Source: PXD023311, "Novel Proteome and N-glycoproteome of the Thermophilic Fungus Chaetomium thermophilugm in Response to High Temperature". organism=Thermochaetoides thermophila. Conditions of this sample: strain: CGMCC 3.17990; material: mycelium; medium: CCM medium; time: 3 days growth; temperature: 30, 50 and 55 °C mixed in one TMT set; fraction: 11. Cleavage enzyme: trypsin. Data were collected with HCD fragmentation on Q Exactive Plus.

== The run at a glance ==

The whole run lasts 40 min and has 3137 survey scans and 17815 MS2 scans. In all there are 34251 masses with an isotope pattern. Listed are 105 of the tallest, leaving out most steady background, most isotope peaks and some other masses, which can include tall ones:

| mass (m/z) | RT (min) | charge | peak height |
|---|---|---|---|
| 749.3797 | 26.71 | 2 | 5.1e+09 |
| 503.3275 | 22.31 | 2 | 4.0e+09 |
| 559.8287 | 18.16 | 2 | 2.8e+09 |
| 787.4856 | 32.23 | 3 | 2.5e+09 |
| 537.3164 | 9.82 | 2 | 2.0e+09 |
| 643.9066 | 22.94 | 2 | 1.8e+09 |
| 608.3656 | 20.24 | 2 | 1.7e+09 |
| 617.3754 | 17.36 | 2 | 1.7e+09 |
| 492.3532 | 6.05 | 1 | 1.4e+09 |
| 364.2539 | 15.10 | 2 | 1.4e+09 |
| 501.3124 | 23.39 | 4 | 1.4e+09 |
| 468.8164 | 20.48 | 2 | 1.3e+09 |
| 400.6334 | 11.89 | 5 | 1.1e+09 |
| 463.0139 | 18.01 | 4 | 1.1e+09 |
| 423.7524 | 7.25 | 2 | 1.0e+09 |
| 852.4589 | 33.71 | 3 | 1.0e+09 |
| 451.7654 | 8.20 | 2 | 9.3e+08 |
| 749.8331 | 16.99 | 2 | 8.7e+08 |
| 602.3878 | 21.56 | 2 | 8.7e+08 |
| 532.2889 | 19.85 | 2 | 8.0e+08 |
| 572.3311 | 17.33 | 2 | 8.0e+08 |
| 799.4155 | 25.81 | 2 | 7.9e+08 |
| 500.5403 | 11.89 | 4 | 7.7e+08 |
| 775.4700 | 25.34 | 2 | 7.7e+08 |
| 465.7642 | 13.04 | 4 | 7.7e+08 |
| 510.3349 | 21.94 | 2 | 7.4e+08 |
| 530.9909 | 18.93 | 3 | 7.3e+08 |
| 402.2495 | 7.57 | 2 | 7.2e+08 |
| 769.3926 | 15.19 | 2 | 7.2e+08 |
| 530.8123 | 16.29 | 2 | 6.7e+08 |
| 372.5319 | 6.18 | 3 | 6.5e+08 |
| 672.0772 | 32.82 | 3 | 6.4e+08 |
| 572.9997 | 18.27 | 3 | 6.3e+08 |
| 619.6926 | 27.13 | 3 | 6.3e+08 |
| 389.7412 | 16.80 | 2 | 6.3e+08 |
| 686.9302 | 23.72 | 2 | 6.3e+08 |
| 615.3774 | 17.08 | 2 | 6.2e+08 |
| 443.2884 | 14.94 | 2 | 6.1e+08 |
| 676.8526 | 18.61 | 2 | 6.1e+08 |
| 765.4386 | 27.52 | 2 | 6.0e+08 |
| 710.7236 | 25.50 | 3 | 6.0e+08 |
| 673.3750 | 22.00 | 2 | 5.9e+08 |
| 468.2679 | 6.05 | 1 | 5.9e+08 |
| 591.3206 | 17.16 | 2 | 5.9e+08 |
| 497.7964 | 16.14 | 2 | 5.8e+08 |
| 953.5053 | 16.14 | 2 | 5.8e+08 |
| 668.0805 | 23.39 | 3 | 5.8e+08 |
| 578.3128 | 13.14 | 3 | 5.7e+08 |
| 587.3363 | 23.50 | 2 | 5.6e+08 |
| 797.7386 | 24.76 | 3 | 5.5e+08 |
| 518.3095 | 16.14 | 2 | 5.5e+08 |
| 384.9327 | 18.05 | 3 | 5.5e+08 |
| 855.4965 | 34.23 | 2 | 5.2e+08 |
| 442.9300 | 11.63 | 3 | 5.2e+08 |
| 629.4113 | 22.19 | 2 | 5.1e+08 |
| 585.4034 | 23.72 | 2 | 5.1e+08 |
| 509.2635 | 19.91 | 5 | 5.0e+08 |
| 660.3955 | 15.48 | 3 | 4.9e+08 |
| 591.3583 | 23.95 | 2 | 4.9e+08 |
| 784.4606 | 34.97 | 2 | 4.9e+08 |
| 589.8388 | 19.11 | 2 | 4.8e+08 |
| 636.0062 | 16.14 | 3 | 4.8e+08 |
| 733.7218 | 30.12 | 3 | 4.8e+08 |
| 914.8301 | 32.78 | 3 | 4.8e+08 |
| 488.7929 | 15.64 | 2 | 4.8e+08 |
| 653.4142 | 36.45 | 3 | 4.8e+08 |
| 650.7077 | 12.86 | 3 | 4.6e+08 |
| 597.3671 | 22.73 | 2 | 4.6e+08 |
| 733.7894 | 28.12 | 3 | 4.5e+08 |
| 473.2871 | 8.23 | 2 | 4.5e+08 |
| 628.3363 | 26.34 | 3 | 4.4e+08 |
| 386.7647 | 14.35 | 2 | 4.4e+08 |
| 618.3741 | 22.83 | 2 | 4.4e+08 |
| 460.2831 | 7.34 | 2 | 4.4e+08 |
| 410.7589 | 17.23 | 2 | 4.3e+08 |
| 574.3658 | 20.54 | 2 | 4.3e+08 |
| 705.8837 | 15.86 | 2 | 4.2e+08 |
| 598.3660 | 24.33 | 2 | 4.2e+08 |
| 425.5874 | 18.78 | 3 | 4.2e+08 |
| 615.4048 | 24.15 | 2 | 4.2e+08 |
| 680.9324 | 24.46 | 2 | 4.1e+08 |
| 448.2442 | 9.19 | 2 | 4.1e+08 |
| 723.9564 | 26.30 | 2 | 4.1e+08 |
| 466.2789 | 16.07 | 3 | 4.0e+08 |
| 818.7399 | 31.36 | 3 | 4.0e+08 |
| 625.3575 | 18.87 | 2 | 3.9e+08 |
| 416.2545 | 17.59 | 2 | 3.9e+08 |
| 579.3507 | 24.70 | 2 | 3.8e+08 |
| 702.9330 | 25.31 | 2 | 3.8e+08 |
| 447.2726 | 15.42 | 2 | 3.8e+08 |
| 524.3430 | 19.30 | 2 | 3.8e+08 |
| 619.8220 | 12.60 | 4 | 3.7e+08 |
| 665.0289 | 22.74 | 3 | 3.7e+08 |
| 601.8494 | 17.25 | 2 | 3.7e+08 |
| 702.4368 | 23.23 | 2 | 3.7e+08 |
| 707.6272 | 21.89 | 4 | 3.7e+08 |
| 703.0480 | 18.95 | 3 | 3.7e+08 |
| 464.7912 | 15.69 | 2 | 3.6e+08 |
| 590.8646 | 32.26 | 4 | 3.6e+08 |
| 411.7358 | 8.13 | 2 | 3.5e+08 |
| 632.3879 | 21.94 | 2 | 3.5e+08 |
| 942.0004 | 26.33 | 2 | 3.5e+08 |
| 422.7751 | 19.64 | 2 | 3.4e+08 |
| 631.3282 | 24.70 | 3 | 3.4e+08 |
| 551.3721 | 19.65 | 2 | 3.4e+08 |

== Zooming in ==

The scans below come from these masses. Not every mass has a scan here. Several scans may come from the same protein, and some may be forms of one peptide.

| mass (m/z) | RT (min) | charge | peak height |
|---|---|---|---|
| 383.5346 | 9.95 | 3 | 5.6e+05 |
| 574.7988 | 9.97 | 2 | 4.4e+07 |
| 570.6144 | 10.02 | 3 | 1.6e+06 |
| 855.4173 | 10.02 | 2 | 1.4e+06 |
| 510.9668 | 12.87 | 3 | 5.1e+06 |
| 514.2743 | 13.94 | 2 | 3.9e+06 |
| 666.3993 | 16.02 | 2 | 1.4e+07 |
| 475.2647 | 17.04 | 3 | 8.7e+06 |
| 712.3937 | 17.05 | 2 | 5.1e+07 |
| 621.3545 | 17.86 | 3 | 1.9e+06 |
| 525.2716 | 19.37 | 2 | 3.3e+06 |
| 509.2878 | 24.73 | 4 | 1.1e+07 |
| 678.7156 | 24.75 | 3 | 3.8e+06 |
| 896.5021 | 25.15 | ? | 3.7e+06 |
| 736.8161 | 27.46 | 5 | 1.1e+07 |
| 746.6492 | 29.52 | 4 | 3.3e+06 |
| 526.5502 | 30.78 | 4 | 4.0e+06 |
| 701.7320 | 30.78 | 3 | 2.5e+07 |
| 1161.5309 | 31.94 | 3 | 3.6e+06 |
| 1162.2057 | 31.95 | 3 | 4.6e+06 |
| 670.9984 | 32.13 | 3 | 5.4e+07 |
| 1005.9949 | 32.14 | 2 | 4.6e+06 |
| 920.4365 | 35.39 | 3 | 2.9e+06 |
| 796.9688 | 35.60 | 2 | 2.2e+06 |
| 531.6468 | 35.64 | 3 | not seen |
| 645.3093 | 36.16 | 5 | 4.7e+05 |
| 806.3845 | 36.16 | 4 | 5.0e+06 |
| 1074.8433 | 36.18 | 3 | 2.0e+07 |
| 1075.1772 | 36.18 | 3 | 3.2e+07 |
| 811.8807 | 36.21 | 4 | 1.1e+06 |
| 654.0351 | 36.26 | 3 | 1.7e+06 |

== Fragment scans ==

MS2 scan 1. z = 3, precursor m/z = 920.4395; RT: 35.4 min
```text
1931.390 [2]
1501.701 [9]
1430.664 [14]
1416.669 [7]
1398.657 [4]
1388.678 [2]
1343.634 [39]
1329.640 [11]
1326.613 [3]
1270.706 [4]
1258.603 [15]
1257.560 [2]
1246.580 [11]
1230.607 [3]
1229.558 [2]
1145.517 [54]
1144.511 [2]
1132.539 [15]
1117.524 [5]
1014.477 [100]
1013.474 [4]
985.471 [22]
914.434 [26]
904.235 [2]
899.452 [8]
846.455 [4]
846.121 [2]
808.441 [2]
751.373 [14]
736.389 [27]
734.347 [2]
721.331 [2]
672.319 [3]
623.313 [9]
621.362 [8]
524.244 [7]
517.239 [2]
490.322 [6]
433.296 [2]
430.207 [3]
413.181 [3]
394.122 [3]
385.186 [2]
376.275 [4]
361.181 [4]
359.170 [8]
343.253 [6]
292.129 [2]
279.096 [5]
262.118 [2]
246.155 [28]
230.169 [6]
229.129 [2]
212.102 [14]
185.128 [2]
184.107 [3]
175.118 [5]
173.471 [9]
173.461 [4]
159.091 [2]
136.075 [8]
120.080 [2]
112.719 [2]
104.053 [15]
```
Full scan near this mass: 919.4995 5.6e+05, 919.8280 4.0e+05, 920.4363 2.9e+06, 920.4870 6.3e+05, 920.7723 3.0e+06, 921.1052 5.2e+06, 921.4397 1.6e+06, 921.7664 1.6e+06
Peak annotations: 175.118: y1 +R | 246.155: y2 +A | 361.181: y3 +D | 524.244: y4 +Y | 623.313: y5 +V | 751.373: y6 +Q | 914.434: y7 +Y | 985.471: y8 +A | 1132.539: y9 +F | 1246.580: y10 +N | 1343.634: y11 +P | 672.319: y11(2+) | 1430.664: y12 +S | 1501.701: y13 +A | 343.253: b1 +[TMT6plex]-L | 490.322: b2 +F | 621.362: b3 +M | 736.389: b4 +D | 899.452: b5 +Y | 1014.477: b6 +D | 1145.517: b7 +M | 1258.603: b8 +L | 1329.640: b9 +A | 1416.669: b10 +S | 229.129: y2-NH3 | 734.347: y6-NH3 | 1229.558: y10-NH3 | 1326.613: y11-NH3 | 1398.657: b10-H2O | 1117.524: a7 | 1230.607: a8 | 1388.678: a10 | 184.107: int. PN-CO | 185.128: int. LA | 212.102: int. PN | 262.118: int. NF | 279.096: int. DY | 292.129: int. YQ | 359.170: int. PNF | 394.122: int. DYD | 430.207: int. PNFA | 721.331: int. PNFAYQ | 104.053: imm. M | 120.080: imm. F | 136.075: imm. Y | 230.169: cleaved tag
Likeliest peptide: [TMT6plex]-LFMDYDMLASPNFAYQVYDAR 0.99

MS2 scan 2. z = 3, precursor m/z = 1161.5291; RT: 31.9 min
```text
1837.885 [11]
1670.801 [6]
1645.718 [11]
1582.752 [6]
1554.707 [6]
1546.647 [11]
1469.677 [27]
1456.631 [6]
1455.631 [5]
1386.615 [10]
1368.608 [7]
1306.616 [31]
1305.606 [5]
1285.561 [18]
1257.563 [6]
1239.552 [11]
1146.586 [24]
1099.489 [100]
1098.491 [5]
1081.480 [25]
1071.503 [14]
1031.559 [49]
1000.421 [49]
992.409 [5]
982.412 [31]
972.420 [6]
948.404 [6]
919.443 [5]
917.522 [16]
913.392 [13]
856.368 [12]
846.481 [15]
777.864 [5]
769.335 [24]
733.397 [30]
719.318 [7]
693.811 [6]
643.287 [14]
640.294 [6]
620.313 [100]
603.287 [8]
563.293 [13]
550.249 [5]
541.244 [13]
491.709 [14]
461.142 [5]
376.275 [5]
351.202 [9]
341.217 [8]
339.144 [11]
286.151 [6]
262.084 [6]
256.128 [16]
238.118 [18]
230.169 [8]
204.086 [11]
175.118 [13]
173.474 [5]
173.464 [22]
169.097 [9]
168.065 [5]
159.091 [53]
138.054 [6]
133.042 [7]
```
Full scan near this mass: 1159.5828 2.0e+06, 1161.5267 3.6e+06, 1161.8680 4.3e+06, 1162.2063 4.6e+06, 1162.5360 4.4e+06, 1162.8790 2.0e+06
Peak annotations: 175.118: y1 +R | 563.293: y4 +PYQ | 620.313: y5 +G | 733.397: y6 +I | 846.481: y7 +L | 917.522: y8 +A | 1031.559: y9 +N | 1146.586: y10 +N[Deamidated] | 1306.616: y11 +C[Carbamidomethyl] | 1469.677: y12 +Y | 1582.752: y13 +I | 1837.885: y16 +PAS | 919.443: y16(2+) | 640.294: b3 +[TMT6plex]-SC[Carbamidomethyl]Y | 769.335: b4 +E | 856.368: b5 +S | 913.392: b6 +G | 1000.421: b7 +S | 1099.489: b8 +V | 1285.561: b9 +W | 1386.615: b10 +T | 1546.647: b11 +C[Carbamidomethyl] | 1645.718: b12 +V | 286.151: y2-NH3 | 603.287: y5-NH3 | 1305.606: y23-NH3(2+) | 982.412: b7-H2O | 1081.480: b8-H2O | 1368.608: b10-H2O | 972.420: a7 | 169.097: int. PA | 238.118: int. PAS-H2O | 256.128: int. PAS | 262.084: int. TC[Carbamidomethyl] | 461.142: int. C[Carbamidomethyl]N[Deamidated]NA | 133.042: imm. C(cam) | 159.091: imm. W | 230.169: cleaved tag
Likeliest peptide: [TMT6plex]-SC[Carbamidomethyl]YESGSVWTC[Carbamidomethyl]VPASIYC[Carbamidomethyl]N[Deamidated]NALIGPYQR 0.85; or anything else 0.15

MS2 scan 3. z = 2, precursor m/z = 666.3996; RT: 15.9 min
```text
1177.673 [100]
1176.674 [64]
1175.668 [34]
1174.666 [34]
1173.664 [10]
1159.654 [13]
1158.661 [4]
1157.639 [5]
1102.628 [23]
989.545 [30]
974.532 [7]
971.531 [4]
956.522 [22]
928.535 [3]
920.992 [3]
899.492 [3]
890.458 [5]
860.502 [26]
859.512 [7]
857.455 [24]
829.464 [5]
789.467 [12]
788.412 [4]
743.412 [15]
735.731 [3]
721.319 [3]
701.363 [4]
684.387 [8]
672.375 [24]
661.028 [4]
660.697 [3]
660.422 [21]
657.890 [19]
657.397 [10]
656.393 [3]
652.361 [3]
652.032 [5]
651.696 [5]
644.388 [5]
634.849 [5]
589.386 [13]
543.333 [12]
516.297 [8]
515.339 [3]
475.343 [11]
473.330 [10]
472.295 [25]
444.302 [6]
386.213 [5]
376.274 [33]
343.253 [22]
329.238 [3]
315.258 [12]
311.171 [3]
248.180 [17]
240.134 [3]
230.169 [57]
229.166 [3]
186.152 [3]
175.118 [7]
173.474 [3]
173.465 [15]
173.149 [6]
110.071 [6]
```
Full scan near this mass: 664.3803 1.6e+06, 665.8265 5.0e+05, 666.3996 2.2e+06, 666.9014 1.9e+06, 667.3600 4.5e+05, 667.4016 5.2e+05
Peak annotations: 376.274: y1 +K[TMT6plex] | 475.343: y2 +V | 589.386: y3 +N | 660.422: y4 +A | 789.467: y5 +E | 860.502: y6 +A | 989.545: y7 +E | 343.253: b1 +[TMT6plex]-L | 472.295: b2 +E | 543.333: b3 +A | 672.375: b4 +E | 743.412: b5 +A | 857.455: b6 +N | 956.522: b7 +V | 971.531: y7-H2O | 315.258: a1 | 444.302: a2 | 515.339: a3 | 829.464: a6 | 657.397: p-H2O(2+) | 657.890: p-NH3(2+) | 230.169: cleaved tag
Likeliest peptide: [TMT6plex]-LEAEANVK[TMT6plex] 0.99

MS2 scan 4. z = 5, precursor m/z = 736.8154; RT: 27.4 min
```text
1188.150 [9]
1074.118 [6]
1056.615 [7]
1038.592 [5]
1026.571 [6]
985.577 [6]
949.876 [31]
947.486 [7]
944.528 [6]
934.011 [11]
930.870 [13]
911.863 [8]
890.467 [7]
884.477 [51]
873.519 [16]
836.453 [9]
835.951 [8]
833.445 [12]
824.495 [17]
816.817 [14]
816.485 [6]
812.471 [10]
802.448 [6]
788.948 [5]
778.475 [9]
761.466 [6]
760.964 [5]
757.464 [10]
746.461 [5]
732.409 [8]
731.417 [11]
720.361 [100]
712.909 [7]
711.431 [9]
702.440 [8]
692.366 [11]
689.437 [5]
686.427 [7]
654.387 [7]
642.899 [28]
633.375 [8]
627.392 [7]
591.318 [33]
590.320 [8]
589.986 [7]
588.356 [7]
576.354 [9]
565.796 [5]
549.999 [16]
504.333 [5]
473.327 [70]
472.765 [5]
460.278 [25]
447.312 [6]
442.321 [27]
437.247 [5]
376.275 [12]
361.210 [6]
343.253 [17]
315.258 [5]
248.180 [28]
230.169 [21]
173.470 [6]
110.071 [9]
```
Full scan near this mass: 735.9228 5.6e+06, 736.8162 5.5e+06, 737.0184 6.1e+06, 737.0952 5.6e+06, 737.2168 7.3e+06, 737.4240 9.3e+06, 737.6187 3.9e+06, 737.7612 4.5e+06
Peak annotations: no ion series assigned
Likeliest peptide: no peptide assigned

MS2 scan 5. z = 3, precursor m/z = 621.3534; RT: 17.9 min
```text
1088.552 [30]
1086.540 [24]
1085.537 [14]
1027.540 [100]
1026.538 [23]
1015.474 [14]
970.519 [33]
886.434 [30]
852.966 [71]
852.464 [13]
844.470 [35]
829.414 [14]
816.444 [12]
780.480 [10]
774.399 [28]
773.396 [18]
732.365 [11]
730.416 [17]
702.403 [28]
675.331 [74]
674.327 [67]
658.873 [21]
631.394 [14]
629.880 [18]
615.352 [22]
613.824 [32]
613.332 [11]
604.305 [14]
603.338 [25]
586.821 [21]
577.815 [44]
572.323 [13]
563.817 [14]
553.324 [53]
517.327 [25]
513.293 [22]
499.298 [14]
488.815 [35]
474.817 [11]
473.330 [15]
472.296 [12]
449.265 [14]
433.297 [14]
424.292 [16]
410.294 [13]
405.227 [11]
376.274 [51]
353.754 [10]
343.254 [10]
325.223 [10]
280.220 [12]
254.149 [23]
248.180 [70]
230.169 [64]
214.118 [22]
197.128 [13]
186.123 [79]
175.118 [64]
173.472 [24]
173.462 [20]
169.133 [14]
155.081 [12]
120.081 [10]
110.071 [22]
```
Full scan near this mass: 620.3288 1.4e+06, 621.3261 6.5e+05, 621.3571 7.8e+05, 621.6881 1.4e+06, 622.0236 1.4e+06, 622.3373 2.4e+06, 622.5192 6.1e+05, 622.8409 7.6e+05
Peak annotations: 175.118: y1 +R | 604.305: y6 | 732.365: y7 +Q | 829.414: y8 +P | 886.434: y9 +G | 1015.474: y10 +E | 424.292: b3(2+) +[TMT6plex]-K[TMT6plex]FL | 488.815: b4(2+) +E | 517.327: b5(2+) +G | 629.880: b7(2+) +PQ | 730.416: b10(2+) +GSG | 844.470: b12(2+) +ID | 615.352: p-H2O(3+) | 120.081: imm. F | 230.169: cleaved tag
Likeliest peptide: [TMT6plex]-K[TMT6plex]FLEGPQGSGIDR 0.99

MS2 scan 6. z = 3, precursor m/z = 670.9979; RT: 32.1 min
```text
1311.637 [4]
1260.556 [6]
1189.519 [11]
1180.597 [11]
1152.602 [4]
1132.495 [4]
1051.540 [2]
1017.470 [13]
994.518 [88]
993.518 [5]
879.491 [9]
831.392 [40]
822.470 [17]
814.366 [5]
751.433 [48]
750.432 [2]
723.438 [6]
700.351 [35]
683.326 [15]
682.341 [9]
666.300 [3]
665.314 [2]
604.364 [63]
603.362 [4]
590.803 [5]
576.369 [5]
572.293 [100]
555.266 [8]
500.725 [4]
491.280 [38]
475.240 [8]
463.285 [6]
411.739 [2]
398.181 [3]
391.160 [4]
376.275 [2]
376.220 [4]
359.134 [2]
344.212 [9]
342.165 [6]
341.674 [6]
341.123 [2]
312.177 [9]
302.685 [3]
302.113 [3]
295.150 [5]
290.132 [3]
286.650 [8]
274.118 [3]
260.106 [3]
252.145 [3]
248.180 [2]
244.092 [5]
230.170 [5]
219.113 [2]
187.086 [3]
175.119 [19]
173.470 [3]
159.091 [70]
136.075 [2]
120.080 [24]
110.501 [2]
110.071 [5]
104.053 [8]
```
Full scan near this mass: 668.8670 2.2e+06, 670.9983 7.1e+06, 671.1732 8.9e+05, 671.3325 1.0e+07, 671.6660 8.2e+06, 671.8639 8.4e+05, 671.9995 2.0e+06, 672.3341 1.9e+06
Peak annotations: 175.119: y1 +R | 312.177: y2 +H | 475.240: y3 +Y | 572.293: y4 +P | 286.650: y4(2+) | 700.351: y5 +Q | 831.392: y6 +M | 1017.470: y7 +W | 1132.495: y8 +D | 1189.519: y9 +G | 1260.556: y10 +A | 344.212: b1 +[TMT6plex]-N | 491.280: b2 +F | 604.364: b3 +L | 751.433: b4 +F | 822.470: b5 +A | 879.491: b6 +G | 994.518: b7 +D | 1180.597: b8 +W | 1311.637: b9 +M | 295.150: y2-NH3 | 555.266: y4-NH3 | 683.326: y5-NH3 | 342.165: y5-NH3(2+) | 814.366: y6-NH3 | 500.725: y7-NH3(2+) | 463.285: a2 | 576.369: a3 | 723.438: a4 | 1152.602: a8 | 219.113: int. FA | 244.092: int. AGD | 260.106: int. MQ | 274.118: int. DW-CO | 302.113: int. DW | 359.134: int. GDW | 391.160: int. FAGD | 398.181: int. PYH | 104.053: imm. M | 110.071: imm. H | 120.080: imm. F | 136.075: imm. Y | 159.091: imm. W | 230.170: cleaved tag
Likeliest peptide: [TMT6plex]-NFLFAGDWMQPYHR 0.99

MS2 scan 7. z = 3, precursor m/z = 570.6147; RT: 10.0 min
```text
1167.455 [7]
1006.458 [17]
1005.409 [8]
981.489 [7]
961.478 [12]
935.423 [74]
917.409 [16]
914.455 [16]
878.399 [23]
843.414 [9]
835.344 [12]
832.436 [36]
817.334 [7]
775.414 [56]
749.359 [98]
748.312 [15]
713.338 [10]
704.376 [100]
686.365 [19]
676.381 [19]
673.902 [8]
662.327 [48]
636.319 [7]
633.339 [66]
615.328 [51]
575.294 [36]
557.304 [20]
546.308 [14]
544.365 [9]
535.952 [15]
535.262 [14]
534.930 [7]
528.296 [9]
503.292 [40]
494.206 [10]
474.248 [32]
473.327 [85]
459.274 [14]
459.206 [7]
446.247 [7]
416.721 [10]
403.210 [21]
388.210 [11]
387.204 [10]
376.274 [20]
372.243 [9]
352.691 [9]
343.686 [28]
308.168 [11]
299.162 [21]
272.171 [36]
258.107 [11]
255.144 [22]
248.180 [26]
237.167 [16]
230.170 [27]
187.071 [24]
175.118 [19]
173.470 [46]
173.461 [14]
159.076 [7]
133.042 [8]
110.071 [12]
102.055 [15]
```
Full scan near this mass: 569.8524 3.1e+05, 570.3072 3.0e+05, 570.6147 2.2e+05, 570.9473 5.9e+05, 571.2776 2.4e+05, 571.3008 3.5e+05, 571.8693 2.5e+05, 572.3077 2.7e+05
Peak annotations: 175.118: y1 +R | 272.171: y2 +P | 403.210: y3 +M | 474.248: y4 +A | 575.294: y5 +T | 662.327: y6 +S | 749.359: y7 +S | 878.399: y8 +E | 935.423: y9 +G | 1006.458: y10 +A | 372.243: b2 +[TMT6plex]-AA | 459.274: b3 +S | 546.308: b4 +S | 633.339: b5 +S | 704.376: b6 +A | 775.414: b7 +A | 832.436: b8 +G | 961.478: b9 +E | 255.144: y2-NH3 | 917.409: y9-H2O | 459.206: y9-H2O(2+) | 528.296: b4-H2O | 615.328: b5-H2O | 686.365: b6-H2O | 676.381: a6 | 159.076: int. AS | 187.071: int. GE | 258.107: int. AGE | 102.055: imm. E | 230.170: cleaved tag
Likeliest peptide: [TMT6plex]-AASSSAAGESSTAMPR 0.99

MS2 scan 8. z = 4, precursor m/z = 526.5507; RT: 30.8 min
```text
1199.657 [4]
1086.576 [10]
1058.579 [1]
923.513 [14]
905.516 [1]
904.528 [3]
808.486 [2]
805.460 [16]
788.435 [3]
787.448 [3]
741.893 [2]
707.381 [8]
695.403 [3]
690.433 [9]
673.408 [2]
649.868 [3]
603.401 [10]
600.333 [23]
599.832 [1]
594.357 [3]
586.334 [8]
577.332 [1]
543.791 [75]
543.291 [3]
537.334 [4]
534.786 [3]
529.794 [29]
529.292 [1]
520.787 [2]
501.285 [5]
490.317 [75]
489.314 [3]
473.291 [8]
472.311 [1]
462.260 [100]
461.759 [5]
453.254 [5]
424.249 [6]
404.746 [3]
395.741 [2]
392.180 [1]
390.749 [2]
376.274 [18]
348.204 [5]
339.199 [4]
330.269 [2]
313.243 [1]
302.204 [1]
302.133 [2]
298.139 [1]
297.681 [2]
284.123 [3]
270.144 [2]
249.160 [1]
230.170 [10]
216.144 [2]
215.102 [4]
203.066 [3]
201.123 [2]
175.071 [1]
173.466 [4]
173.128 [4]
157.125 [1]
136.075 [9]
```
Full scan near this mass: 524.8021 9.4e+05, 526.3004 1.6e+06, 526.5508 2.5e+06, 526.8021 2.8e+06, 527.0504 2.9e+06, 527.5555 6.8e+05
Peak annotations: 376.274: y1 +K[TMT6plex] | 490.317: y2 +N | 603.401: y3 +L | 302.204: y3(2+) | 690.433: y4 +S | 805.460: y5 +D | 904.528: y6 +V | 424.249: b2 +[TMT6plex]-GH | 537.334: b3 +L | 594.357: b4 +G | 297.681: b4(2+) | 695.403: b5 +T | 348.204: b5(2+) | 808.486: b6 +L | 404.746: b6(2+) | 923.513: b7 +D | 462.260: b7(2+) | 1086.576: b8 +Y | 543.791: b8(2+) | 1199.657: b9 +I | 600.333: b9(2+) | 649.868: b10(2+) +V | 707.381: b11(2+) +D | 473.291: y2-NH3 | 673.408: y4-NH3 | 787.448: y5-H2O | 788.435: y5-NH3 | 339.199: b5-H2O(2+) | 395.741: b6-H2O(2+) | 453.254: b7-H2O(2+) | 534.786: b8-H2O(2+) | 741.893: b12-H2O(2+) | 1058.579: a8 | 173.128: int. SL-CO | 175.071: int. DS-CO | 201.123: int. SL | 203.066: int. DS | 215.102: int. VD | 284.123: int. VDS-H2O | 302.133: int. VDS | 392.180: int. LDY | 136.075: imm. Y | 230.170: cleaved tag
Likeliest peptide: [TMT6plex]-GHLGTLDYIVDSLNK[TMT6plex] 0.99

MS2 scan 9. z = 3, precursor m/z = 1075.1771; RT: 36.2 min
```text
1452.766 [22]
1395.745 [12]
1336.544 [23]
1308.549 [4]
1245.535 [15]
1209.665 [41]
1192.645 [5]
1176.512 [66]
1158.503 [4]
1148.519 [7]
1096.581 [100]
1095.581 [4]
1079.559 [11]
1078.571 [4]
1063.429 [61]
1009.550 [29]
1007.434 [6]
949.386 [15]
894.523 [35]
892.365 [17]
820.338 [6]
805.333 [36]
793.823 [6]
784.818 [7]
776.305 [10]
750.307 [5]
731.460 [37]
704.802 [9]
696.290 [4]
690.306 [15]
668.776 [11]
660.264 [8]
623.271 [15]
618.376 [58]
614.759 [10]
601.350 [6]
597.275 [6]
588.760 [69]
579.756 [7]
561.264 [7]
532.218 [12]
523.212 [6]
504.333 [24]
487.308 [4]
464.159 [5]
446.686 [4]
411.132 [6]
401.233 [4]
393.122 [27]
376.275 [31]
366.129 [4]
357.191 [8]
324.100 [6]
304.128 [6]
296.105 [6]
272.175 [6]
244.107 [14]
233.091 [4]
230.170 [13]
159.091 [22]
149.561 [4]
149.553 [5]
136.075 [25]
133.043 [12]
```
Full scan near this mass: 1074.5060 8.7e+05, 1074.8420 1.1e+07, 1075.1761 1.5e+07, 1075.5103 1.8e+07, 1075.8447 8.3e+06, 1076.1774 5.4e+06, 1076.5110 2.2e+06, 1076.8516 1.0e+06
Peak annotations: 376.275: y1 +K[TMT6plex] | 504.333: y2 +Q | 618.376: y3 +N | 731.460: y4 +L | 894.523: y5 +Y | 1009.550: y6 +D | 1096.581: y7 +S | 1209.665: y8 +I | 1395.745: y9 +W | 1452.766: y10 +G | 401.233: b2 +[TMT6plex]-GN | 561.264: b3 +C[Carbamidomethyl] | 690.306: b4 +E | 805.333: b5 +D | 892.365: b6 +S | 949.386: b7 +G | 1063.429: b8 +N | 1176.512: b9 +L | 1336.544: b10 +C[Carbamidomethyl] | 487.308: y2-NH3 | 601.350: y3-NH3 | 1078.571: y7-H2O | 1079.559: y7-NH3 | 1192.645: y8-NH3 | 1158.503: b9-H2O | 1148.519: a9 | 1308.549: a10 | 244.107: int. GW | 296.105: int. C[Carbamidomethyl]Y-CO | 324.100: int. C[Carbamidomethyl]Y | 357.191: int. LGW | 366.129: int. SDY | 393.122: int. C[Carbamidomethyl]YS-H2O | 411.132: int. C[Carbamidomethyl]YS | 133.043: imm. C(cam) | 136.075: imm. Y | 159.091: imm. W | 230.170: cleaved tag
Likeliest peptide: [TMT6plex]-GNC[Carbamidomethyl]EDSGNLC[Carbamidomethyl]YSALGWISDYLNQK[TMT6plex] at M+1 0.99

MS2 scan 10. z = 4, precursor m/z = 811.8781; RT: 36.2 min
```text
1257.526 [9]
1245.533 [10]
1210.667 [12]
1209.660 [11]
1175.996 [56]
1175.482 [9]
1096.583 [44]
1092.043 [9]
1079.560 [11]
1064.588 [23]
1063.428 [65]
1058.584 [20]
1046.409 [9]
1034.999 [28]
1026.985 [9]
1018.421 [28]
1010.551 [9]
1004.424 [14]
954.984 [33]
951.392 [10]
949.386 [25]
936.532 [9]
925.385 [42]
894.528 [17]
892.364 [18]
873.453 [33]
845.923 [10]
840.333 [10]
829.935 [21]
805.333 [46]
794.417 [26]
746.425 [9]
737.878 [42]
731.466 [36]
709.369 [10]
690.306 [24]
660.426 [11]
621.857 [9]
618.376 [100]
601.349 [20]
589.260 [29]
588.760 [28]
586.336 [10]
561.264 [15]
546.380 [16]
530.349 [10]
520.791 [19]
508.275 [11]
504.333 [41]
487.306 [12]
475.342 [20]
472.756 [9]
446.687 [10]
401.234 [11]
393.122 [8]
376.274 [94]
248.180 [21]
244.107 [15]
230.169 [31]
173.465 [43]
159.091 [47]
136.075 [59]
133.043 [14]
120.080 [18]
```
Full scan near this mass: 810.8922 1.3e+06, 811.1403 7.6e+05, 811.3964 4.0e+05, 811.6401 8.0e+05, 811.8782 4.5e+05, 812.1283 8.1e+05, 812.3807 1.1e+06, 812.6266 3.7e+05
Peak annotations: no ion series assigned
Likeliest peptide: no confident match

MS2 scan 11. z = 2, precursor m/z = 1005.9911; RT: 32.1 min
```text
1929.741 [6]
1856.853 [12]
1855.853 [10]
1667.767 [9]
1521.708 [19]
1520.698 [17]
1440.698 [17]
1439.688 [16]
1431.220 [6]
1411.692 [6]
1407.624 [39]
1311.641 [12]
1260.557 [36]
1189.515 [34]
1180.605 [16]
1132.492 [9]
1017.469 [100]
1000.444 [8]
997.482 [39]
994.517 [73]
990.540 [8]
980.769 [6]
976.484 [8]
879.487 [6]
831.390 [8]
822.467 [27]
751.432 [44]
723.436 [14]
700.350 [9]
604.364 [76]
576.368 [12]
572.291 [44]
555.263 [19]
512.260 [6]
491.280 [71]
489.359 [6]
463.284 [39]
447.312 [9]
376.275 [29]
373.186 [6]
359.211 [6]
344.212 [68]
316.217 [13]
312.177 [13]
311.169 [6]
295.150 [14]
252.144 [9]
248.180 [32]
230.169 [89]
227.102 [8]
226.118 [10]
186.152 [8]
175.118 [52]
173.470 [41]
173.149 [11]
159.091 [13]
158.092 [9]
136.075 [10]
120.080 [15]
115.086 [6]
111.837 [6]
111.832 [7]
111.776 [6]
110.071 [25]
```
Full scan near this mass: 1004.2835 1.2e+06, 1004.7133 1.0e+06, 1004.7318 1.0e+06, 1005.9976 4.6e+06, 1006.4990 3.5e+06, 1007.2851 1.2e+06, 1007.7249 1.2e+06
The same neutral mass as scan 6, in a different charge state and at about the same time. Recurring here: scan 6's y2, y4, y5, y6, y7, y8, y9 and y10.
Peak annotations: 175.118: y1 +R | 312.177: y2 +H | 572.291: y4 +PY | 700.350: y5 +Q | 831.390: y6 +M | 1017.469: y7 +W | 1132.492: y8 +D | 1189.515: y9 +G | 1260.557: y10 +A | 1407.624: y11 +F | 1520.698: y12 +L | 1667.767: y13 +F | 344.212: b1 +[TMT6plex]-N | 491.280: b2 +F | 604.364: b3 +L | 751.432: b4 +F | 822.467: b5 +A | 879.487: b6 +G | 994.517: b7 +D | 1180.605: b8 +W | 1311.641: b9 +M | 1439.688: b10 +Q | 158.092: y1-NH3 | 295.150: y2-NH3 | 555.263: y4-NH3 | 1000.444: y7-NH3 | 316.217: a1 | 463.284: a2 | 576.368: a3 | 723.436: a4 | 1411.692: a10 | 997.482: p-NH3(2+) | 226.118: int. QP | 110.071: imm. H | 120.080: imm. F | 136.075: imm. Y | 159.091: imm. W | 230.169: cleaved tag | 1440.698: b10 iso1 | 1521.708: y12 iso1
Likeliest peptide: [TMT6plex]-NFLFAGDWMQPYHR 0.99

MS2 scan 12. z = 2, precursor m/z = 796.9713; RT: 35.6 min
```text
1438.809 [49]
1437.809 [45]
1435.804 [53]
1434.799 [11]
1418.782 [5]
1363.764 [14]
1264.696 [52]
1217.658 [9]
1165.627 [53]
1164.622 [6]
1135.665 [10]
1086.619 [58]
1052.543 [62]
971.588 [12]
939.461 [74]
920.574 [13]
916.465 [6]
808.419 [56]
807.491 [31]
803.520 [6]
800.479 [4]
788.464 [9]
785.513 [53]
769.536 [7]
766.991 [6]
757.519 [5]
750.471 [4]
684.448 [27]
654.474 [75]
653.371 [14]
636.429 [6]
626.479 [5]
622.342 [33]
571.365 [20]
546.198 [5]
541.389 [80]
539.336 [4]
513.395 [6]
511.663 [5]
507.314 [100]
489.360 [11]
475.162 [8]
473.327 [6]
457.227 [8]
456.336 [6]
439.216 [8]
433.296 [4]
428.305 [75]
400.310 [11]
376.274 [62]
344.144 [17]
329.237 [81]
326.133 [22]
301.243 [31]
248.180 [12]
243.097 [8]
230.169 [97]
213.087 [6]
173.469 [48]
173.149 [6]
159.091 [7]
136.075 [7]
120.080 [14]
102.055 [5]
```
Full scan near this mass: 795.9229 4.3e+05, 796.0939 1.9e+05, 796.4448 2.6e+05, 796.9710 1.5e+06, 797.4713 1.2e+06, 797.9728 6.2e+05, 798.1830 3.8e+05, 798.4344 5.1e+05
Peak annotations: 376.274: y1 +K[TMT6plex] | 507.314: y2 +M | 622.342: y3 +D | 808.419: y4 +W | 939.461: y5 +M | 1052.543: y6 +L | 1165.627: y7 +L | 1264.696: y8 +V | 329.237: b1 +[TMT6plex]-V | 428.305: b2 +V | 541.389: b3 +L | 654.474: b4 +L | 785.513: b5 +M | 971.588: b6 +W | 1086.619: b7 +D | 1217.658: b8 +M | 301.243: a1 | 400.310: a2 | 513.395: a3 | 626.479: a4 | 757.519: a5 | 159.091: imm. W | 230.169: cleaved tag
Likeliest peptide: [TMT6plex]-VVLLMWDMK[TMT6plex] 0.90

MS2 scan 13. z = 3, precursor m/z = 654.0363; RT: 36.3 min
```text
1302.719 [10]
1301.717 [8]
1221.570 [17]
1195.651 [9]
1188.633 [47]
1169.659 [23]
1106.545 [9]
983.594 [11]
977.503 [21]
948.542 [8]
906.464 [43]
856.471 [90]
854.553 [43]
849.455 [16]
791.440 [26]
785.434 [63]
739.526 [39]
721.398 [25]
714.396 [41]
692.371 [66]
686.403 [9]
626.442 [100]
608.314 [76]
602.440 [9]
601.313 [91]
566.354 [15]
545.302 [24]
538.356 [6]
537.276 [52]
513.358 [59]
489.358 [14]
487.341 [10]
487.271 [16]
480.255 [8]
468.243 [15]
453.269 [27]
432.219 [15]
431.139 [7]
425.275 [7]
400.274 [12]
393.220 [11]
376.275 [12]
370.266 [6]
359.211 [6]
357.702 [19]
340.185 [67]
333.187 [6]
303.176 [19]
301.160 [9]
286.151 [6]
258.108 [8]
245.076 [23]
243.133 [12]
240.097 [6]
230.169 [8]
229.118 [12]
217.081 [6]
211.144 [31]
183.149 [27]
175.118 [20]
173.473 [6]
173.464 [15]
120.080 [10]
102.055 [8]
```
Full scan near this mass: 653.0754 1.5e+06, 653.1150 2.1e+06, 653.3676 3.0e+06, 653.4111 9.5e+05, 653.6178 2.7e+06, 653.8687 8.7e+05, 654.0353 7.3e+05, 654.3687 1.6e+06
Peak annotations: 175.118: y1 +R | 303.176: y2 +Q | 432.219: y3 +E | 545.302: y4 +L | 692.371: y5 +F | 791.440: y6 +V | 906.464: y7 +D | 977.503: y8 +A | 1106.545: y9 +E | 1221.570: y10 +D | 400.274: b2 +[TMT6plex]-AV | 513.358: b3 +L | 626.442: b4 +L | 739.526: b5 +I | 854.553: b6 +D | 983.594: b7 +E | 1169.659: b9 +AD | 286.151: y2-NH3 | 431.139: int. DEAD | 102.055: imm. E | 120.080: imm. F | 230.169: cleaved tag
Likeliest peptide: [TMT6plex]-AVLLIDEADVFLEQR 0.99
Likely co-fragmented peptide: [TMT6plex]-EQNLAAPLEILPLEQIAGFASR [z=4] - 333.187: y3 | 480.255: y4 | 487.271: b2 | 537.276: y5 | 601.313: b3 | 608.314: y6 | 714.396: b4 | 721.398: y7 | 785.434: b5 | 849.455: y8 | 856.471: b6 | 1188.633: y11 | 1195.651: b9 | 1301.717: y12

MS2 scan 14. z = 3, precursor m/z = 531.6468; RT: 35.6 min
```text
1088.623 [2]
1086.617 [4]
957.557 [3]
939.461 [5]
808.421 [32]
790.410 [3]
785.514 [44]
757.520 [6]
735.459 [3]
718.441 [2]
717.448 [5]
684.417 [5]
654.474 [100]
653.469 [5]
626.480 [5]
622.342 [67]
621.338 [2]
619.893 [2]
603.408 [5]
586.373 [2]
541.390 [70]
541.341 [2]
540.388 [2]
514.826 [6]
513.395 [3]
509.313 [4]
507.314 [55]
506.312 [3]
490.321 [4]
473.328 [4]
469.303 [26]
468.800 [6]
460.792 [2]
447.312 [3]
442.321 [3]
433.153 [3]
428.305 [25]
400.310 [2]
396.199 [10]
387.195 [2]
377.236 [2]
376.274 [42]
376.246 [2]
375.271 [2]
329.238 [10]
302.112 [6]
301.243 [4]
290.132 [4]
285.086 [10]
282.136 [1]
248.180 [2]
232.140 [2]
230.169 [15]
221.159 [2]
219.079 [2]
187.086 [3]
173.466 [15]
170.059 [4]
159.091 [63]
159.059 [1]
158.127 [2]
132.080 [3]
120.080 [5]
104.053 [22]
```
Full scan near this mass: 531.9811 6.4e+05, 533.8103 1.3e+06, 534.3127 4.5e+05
The same neutral mass as scan 12, in a different charge state and at about the same time. Shared peaks include scan 12's b4, b5, b7, y1, y2, y3, y4 and y5.
Peak annotations: 376.274: y1 +K[TMT6plex] | 507.314: y2 +M | 622.342: y3 +D | 808.421: y4 +W | 939.461: y5 +M | 329.238: b1 +[TMT6plex]-V | 428.305: b2 +V | 541.390: b3 +L | 654.474: b4 +L | 785.514: b5 +M | 1086.617: b7 +WD | 790.410: y4-H2O | 396.199: y4-NH3(2+) | 301.243: a1 | 400.310: a2 | 513.395: a3 | 626.480: a4 | 757.520: a5 | 302.112: int. WD | 433.153: int. MWD | 104.053: imm. M | 159.091: imm. W | 230.169: cleaved tag
Likeliest peptide: [TMT6plex]-VVLLMWDMK[TMT6plex] 0.99

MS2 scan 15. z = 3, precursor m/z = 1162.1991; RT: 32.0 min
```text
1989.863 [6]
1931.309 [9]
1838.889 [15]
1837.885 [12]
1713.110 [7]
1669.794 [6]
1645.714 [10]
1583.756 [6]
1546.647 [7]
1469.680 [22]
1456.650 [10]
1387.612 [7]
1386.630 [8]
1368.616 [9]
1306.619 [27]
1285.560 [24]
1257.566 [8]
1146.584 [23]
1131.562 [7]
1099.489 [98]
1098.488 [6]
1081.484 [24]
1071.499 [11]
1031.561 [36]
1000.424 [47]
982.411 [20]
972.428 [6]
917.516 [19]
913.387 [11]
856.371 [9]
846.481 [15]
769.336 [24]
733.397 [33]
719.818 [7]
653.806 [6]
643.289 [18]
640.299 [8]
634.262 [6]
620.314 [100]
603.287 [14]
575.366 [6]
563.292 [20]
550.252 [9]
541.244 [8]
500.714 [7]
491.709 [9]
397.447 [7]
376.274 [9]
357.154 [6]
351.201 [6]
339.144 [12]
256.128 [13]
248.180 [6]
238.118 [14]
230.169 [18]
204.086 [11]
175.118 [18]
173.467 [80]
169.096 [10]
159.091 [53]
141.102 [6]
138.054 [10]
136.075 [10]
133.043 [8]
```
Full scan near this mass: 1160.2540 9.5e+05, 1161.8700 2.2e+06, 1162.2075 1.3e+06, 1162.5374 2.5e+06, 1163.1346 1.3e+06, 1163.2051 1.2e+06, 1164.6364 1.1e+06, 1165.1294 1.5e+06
Peak annotations: 175.118: y1 +R | 563.292: y4 +PYQ | 620.314: y5 +G | 733.397: y6 +I | 846.481: y7 +L | 917.516: y8 +A | 1031.561: y9 +N | 1146.584: y10 +N[Deamidated] | 1306.619: y11 +C[Carbamidomethyl] | 653.806: y11(2+) | 1469.680: y12 +Y | 1669.794: y14 +SI | 1837.885: y16 +PA | 640.299: b3 +[TMT6plex]-SC[Carbamidomethyl]Y | 769.336: b4 +E | 856.371: b5 +S | 913.387: b6 +G | 1000.424: b7 +S | 1099.489: b8 +V | 1285.560: b9 +W | 1546.647: b11 +TC[Carbamidomethyl] | 1645.714: b12 +V | 603.287: y5-NH3 | 982.411: b7-H2O | 1081.484: b8-H2O | 1368.616: b10-H2O | 972.428: a7 | 1071.499: a8 | 1257.566: a9 | 141.102: int. PA-CO | 169.096: int. PA | 238.118: int. PAS-H2O | 256.128: int. PAS | 133.043: imm. C(cam) | 136.075: imm. Y | 159.091: imm. W | 230.169: cleaved tag | 1838.889: y16 iso1
Likeliest peptide: [TMT6plex]-SC[Carbamidomethyl]YESGSVWTC[Carbamidomethyl]VPASIYC[Carbamidomethyl]N[Deamidated]NALIGPYQR at M+2 0.85; or anything else 0.15

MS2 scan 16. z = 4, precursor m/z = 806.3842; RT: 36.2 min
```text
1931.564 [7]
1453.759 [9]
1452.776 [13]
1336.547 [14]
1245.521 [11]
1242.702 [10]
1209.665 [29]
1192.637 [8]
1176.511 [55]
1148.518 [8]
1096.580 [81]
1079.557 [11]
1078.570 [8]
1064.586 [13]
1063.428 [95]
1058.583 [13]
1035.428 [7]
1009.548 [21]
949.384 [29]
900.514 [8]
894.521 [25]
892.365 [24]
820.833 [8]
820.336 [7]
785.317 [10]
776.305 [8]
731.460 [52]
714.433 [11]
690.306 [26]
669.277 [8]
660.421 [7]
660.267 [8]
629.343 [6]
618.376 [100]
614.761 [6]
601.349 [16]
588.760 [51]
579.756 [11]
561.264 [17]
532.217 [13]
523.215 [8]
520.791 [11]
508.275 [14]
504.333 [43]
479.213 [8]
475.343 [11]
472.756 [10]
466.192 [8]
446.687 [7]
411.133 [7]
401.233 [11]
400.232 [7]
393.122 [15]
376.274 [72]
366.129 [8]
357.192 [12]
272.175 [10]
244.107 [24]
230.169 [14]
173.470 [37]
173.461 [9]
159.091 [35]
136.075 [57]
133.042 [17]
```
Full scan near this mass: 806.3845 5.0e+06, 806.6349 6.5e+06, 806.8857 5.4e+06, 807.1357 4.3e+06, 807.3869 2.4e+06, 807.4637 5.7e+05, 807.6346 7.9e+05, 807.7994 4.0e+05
Peak annotations: 376.274: y1 +K[TMT6plex] | 504.333: y2 +Q | 618.376: y3 +N | 731.460: y4 +L | 894.521: y5 +Y | 1009.548: y6 +D | 1096.580: y7 +S | 1209.665: y8 +I | 1452.776: y10 +GW | 401.233: b2 +[TMT6plex]-GN | 561.264: b3 +C[Carbamidomethyl] | 690.306: b4 +E | 892.365: b6 +DS | 949.384: b7 +G | 1063.428: b8 +N | 1176.511: b9 +L | 1336.547: b10 +C[Carbamidomethyl] | 601.349: y3-NH3 | 714.433: y4-NH3 | 1078.570: y7-H2O | 1079.557: y7-NH3 | 1192.637: y8-NH3 | 1035.428: a8 | 1148.518: a9 | 244.107: int. GW | 357.192: int. LGW | 366.129: int. SDY | 393.122: int. C[Carbamidomethyl]YS-H2O | 411.133: int. C[Carbamidomethyl]YS | 479.213: int. ISDY | 133.042: imm. C(cam) | 136.075: imm. Y | 159.091: imm. W | 230.169: cleaved tag
Likeliest peptide: [TMT6plex]-GNC[Carbamidomethyl]EDSGNLC[Carbamidomethyl]YSALGWISDYLNQK[TMT6plex] 0.99

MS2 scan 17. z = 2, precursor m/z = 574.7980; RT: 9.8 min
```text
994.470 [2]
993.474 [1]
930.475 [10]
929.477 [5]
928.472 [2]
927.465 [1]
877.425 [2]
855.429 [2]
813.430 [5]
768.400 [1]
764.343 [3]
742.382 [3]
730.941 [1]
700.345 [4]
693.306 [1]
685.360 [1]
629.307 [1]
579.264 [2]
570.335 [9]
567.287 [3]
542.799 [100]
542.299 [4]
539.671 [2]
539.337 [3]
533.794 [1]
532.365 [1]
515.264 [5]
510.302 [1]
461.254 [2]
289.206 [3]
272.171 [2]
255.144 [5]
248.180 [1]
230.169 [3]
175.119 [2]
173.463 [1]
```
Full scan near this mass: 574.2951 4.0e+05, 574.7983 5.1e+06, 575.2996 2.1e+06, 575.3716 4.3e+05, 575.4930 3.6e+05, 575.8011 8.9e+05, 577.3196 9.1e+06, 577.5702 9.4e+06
Peak annotations: 175.119: y1 +R | 272.171: y2 +P | 570.335: y5 +NAL | 685.360: y6 +D | 579.264: b3 +[TMT6plex]-SM[Oxidation]D | 693.306: b4 +N | 764.343: b5 +A | 877.425: b6 +L | 255.144: y2-NH3 | 768.400: y7-CH4SO | 515.264: b3-CH4SO | 629.307: b4-CH4SO | 700.345: b5-CH4SO | 813.430: b6-CH4SO | 289.206: a1 | 542.799: p-CH4SO(2+) | 230.169: cleaved tag
Likeliest peptide: [TMT6plex]-SM[Oxidation]DNALPR 0.99

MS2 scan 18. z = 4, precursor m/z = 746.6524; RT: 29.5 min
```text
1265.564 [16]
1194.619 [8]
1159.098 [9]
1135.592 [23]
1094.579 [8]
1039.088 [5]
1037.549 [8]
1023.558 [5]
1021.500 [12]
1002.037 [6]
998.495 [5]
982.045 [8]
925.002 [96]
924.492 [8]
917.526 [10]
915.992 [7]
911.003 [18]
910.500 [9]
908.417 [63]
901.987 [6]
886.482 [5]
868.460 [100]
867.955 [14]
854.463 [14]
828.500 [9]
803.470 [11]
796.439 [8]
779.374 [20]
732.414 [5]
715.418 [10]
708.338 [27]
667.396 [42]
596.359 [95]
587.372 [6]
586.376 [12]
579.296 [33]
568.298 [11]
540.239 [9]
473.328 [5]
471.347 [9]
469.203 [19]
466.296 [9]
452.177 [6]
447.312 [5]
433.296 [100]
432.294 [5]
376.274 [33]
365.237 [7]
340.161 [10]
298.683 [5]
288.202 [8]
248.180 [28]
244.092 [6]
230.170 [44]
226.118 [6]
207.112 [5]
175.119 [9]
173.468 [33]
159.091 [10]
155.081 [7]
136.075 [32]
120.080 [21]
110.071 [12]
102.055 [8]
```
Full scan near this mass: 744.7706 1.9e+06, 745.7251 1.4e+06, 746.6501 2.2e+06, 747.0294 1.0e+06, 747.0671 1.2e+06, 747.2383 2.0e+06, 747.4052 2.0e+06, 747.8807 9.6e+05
Peak annotations: 376.274: y1 +K[TMT6plex] | 433.296: y2 +G | 596.359: y3 +Y | 298.683: y3(2+) | 667.396: y4 +A | 796.439: y5 +E | 1135.592: y9 | 568.298: y9(2+) | 803.470: y11(2+) +K[TMT6plex]L | 917.526: y13(2+) +DL | 982.045: y14(2+) +E | 579.296: b3 +[TMT6plex]-SFN[Deamidated] | 708.338: b4 +E | 779.374: b5 +A | 908.417: b6 +E | 1021.500: b7 +L | 1265.564: b9 +ED | 868.460: b11(2+) +LK[TMT6plex] | 925.002: b12(2+) +L | 1002.037: b14(2+) +PG | 1037.549: b15(2+) +A | 1094.579: b16(2+) +N | 1159.098: b17(2+) +E | 1194.619: b18(2+) +A | 915.992: b12-H2O(2+) | 155.081: int. PG | 226.118: int. PGA | 244.092: int. NE | 340.161: int. PGAN | 469.203: int. PGANE | 471.347: int. LK[TMT6plex] | 540.239: int. PGANEA | 586.376: int. DLK[TMT6plex] | 715.418: int. EDLK[TMT6plex] | 102.055: imm. E | 120.080: imm. F | 136.075: imm. Y | 230.170: cleaved tag
Likeliest peptide: [TMT6plex]-SFN[Deamidated]EAELEDLK[TMT6plex]LPGANEAYGK[TMT6plex] 0.95

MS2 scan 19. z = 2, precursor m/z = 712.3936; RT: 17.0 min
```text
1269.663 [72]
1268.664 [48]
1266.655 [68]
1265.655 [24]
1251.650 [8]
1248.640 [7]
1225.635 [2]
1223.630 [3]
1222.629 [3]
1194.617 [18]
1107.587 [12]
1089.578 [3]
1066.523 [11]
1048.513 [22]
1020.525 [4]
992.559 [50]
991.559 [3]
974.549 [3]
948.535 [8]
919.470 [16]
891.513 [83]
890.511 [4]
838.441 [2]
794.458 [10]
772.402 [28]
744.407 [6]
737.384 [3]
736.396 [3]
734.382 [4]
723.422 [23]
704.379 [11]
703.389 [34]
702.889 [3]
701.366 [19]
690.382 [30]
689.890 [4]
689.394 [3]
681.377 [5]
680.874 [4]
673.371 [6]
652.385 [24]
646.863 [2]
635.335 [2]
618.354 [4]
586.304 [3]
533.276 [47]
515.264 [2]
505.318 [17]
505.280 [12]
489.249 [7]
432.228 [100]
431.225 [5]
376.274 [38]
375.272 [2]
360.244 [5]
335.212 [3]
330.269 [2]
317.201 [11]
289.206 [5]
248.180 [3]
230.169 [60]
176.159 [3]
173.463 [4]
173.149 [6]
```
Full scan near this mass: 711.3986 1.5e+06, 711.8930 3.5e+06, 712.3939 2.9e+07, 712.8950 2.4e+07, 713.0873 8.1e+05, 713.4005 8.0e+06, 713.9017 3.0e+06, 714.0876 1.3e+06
Peak annotations: 376.274: y1 +K[TMT6plex] | 505.318: y2 +E | 652.385: y3 +F | 723.422: y4 +A | 794.458: y5 +A | 891.513: y6 +P | 992.559: y7 +T | 1107.587: y8 +D | 317.201: b1 +[TMT6plex]-S | 432.228: b2 +D | 533.276: b3 +T | 701.366: b5 +PA | 772.402: b6 +A | 919.470: b7 +F | 1048.513: b8 +E | 974.549: y7-H2O | 1089.578: y8-H2O | 515.264: b3-H2O | 289.206: a1 | 505.280: a3 | 673.371: a5 | 744.407: a6 | 703.389: p-H2O(2+) | 230.169: cleaved tag
Likeliest peptide: [TMT6plex]-SDTPAAFEK[TMT6plex] 0.99

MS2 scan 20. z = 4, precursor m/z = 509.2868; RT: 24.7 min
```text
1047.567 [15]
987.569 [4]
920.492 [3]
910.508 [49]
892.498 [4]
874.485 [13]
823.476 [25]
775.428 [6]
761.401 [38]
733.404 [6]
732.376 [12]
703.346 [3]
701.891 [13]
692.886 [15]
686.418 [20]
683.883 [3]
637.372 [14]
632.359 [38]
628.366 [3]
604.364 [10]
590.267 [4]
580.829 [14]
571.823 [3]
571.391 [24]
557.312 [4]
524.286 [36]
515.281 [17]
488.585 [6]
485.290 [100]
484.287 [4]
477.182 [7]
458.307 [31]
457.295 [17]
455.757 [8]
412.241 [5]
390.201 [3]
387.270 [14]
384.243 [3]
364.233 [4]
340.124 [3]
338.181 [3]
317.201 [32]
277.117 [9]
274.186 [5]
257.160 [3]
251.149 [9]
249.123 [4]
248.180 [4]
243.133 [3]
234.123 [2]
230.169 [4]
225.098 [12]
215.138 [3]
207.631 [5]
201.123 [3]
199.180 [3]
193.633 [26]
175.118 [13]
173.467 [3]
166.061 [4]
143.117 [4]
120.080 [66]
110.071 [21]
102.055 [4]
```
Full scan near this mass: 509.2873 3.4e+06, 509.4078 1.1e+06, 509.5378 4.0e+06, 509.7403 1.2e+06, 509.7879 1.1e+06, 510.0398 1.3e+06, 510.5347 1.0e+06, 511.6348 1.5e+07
Peak annotations: 175.118: y1 +R | 274.186: y2 +V | 387.270: y3 +L | 458.307: y4 +A | 571.391: y5 +L | 686.418: y6 +D | 823.476: y7 +H | 412.241: y7(2+) | 910.508: y8 +S | 455.757: y8(2+) | 1047.567: y9 +H | 524.286: y9(2+) | 580.829: y10(2+) +I | 637.372: y11(2+) +L | 701.891: y12(2+) +E | 775.428: y13(2+) +F | 317.201: b1 +[TMT6plex]-S | 485.290: b3 +PA | 632.359: b4 +F | 761.401: b5 +E | 874.485: b6 +L | 987.569: b7 +I | 732.376: b11(2+) | 488.585: b11(3+) | 257.160: y2-NH3 | 892.498: y8-H2O | 515.281: y9-H2O(2+) | 571.823: y10-H2O(2+) | 628.366: y11-H2O(2+) | 692.886: y12-H2O(2+) | 457.295: a3 | 604.364: a4 | 733.404: a5 | 215.138: int. EL-CO | 225.098: int. HS | 243.133: int. EL | 249.123: int. FE-CO | 251.149: int. IH | 277.117: int. FE | 338.181: int. IHS | 340.124: int. SHD | 364.233: int. LIH | 390.201: int. FEL | 477.182: int. HSHD | 102.055: imm. E | 110.071: imm. H | 120.080: imm. F | 230.169: cleaved tag
Likeliest peptide: [TMT6plex]-SPAFELIHSHDLALVR 0.99

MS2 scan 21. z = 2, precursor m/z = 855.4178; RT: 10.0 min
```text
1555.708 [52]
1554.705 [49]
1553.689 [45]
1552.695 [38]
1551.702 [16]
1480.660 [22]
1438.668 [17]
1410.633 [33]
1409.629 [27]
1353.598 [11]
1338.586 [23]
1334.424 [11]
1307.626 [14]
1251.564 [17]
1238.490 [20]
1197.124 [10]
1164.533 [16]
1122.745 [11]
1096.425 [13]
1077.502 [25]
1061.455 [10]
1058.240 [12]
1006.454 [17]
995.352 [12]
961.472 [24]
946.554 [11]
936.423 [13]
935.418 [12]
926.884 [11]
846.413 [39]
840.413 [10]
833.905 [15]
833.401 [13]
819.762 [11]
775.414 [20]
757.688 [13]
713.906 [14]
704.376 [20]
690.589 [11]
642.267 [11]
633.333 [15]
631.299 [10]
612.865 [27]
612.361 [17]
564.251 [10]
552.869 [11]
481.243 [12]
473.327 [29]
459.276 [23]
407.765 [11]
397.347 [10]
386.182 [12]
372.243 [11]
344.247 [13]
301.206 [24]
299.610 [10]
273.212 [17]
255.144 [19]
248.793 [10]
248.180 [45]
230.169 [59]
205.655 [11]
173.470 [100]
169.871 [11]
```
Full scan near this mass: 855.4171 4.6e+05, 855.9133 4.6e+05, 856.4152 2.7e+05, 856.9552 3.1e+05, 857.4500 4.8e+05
The same neutral mass as scan 7, in a different charge state and at about the same time. Recurring here: scan 7's b2, b3, b5, b6, b7, b9, y9 and y10.
Peak annotations: 935.418: y9 | 1006.454: y10 +A | 1077.502: y11 +A | 1164.533: y12 +S | 1251.564: y13 +S | 1338.586: y14 +S | 1409.629: y15 +A | 301.206: b1 +[TMT6plex]-A | 372.243: b2 +A | 459.276: b3 +S | 633.333: b5 +SS | 704.376: b6 +A | 775.414: b7 +A | 961.472: b9 +GE | 1307.626: b13 | 1438.668: b14 +M | 255.144: y2-NH3 | 386.182: y3-NH3 | 273.212: a1 | 344.247: a2 | 846.413: p-H2O(2+) | 230.169: cleaved tag | 936.423: y9 iso1 | 1410.633: y15 iso1
Likeliest peptide: [TMT6plex]-AASSSAAGESSTAMPR 0.99

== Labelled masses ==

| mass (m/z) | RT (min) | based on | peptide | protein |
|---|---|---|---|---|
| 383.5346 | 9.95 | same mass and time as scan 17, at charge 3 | [TMT6plex]-SM[Oxidation]DNALPR | Carboxypeptidase (G0S6J5) |
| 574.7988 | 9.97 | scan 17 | [TMT6plex]-SM[Oxidation]DNALPR | Carboxypeptidase (G0S6J5) |
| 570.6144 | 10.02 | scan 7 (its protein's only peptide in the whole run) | [TMT6plex]-AASSSAAGESSTAMPR | RING-type E3 ubiquitin transferase (G0SCN1) (rests on one peptide) |
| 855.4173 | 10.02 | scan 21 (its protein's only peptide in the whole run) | [TMT6plex]-AASSSAAGESSTAMPR | RING-type E3 ubiquitin transferase (G0SCN1) (rests on one peptide) |
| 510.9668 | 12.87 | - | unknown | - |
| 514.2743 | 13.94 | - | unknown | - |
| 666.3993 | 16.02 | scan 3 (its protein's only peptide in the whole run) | [TMT6plex]-LEAEANVK[TMT6plex] | Beta-mannosidase B (G0SHY9) (rests on one peptide) |
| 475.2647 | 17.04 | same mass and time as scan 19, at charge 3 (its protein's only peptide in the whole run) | [TMT6plex]-SDTPAAFEK[TMT6plex] | Phosphatidate cytidylyltransferase (G0SG19) (rests on one peptide) |
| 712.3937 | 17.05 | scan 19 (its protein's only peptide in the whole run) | [TMT6plex]-SDTPAAFEK[TMT6plex] | Phosphatidate cytidylyltransferase (G0SG19) (rests on one peptide) |
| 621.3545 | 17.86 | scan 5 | [TMT6plex]-K[TMT6plex]FLEGPQGSGIDR | Macro domain-containing protein (G0S469) |
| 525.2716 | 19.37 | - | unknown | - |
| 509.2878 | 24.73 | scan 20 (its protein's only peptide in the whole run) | [TMT6plex]-SPAFELIHSHDLALVR | Small ribosomal subunit protein mS29 (G0SCH5) (rests on one peptide) |
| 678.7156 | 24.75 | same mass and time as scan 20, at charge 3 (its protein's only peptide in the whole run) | [TMT6plex]-SPAFELIHSHDLALVR | Small ribosomal subunit protein mS29 (G0SCH5) (rests on one peptide) |
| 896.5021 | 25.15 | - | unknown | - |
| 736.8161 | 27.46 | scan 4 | unknown | - |
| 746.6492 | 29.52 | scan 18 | [TMT6plex]-SFN[Deamidated]EAELEDLK[TMT6plex]LPGANEAYGK[TMT6plex] | Carboxypeptidase (G0S6J5) |
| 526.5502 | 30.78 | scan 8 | [TMT6plex]-GHLGTLDYIVDSLNK[TMT6plex] | Peptide hydrolase (G0S7N9) |
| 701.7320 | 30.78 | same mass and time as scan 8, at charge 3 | [TMT6plex]-GHLGTLDYIVDSLNK[TMT6plex] | Peptide hydrolase (G0S7N9) |
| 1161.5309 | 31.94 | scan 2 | [TMT6plex]-SC[Carbamidomethyl]YESGSVWTC[Carbamidomethyl]VPASIYC[Carbamidomethyl]N[Deamidated]NALIGPYQR | Carboxypeptidase (G0S6J5) |
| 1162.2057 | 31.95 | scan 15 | [TMT6plex]-SC[Carbamidomethyl]YESGSVWTC[Carbamidomethyl]VPASIYC[Carbamidomethyl]N[Deamidated]NALIGPYQR at M+2 | Carboxypeptidase (G0S6J5) |
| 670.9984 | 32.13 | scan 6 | [TMT6plex]-NFLFAGDWMQPYHR | Carboxypeptidase (G0S6J5) |
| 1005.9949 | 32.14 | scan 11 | [TMT6plex]-NFLFAGDWMQPYHR | Carboxypeptidase (G0S6J5) |
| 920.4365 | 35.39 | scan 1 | [TMT6plex]-LFMDYDMLASPNFAYQVYDAR | Peptide hydrolase (G0S7N9) |
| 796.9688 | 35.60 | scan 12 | [TMT6plex]-VVLLMWDMK[TMT6plex] | Macro domain-containing protein (G0S469) |
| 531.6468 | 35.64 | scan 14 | [TMT6plex]-VVLLMWDMK[TMT6plex] | Macro domain-containing protein (G0S469) |
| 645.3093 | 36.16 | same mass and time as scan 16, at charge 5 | [TMT6plex]-GNC[Carbamidomethyl]EDSGNLC[Carbamidomethyl]YSALGWISDYLNQK[TMT6plex] | Carboxypeptidase (G0S6J5) |
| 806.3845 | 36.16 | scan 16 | [TMT6plex]-GNC[Carbamidomethyl]EDSGNLC[Carbamidomethyl]YSALGWISDYLNQK[TMT6plex] | Carboxypeptidase (G0S6J5) |
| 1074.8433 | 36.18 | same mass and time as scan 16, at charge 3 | [TMT6plex]-GNC[Carbamidomethyl]EDSGNLC[Carbamidomethyl]YSALGWISDYLNQK[TMT6plex] | Carboxypeptidase (G0S6J5) |
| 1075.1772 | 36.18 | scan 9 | [TMT6plex]-GNC[Carbamidomethyl]EDSGNLC[Carbamidomethyl]YSALGWISDYLNQK[TMT6plex] at M+1 | Carboxypeptidase (G0S6J5) |
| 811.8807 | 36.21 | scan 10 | unknown | - |
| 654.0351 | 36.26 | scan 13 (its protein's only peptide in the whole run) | [TMT6plex]-AVLLIDEADVFLEQR | AAA+ ATPase domain-containing protein (G0SI18) (rests on one peptide) |

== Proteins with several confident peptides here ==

- Scans 1 and 8: 2 peptides of Peptide hydrolase (CTHT_0037000, G0S7N9, Chaetomium thermophilum). These scans cover residues 97-111 and 359-379 of its 528 residues.
- Scans 2, 6, 9, 11, 15, 16, 17 and 18: 5 peptides of Carboxypeptidase (CTHT_0026440, G0S6J5, Chaetomium thermophilum). These scans cover residues 341-348, 355-382, 392-415, 438-451 and 492-512 of its 554 residues.
- Scans 5, 12 and 14: 2 peptides of Macro domain-containing protein (CTHT_0030920, G0S469, Chaetomium thermophilum). These scans cover residues 197-218 of its 235 residues.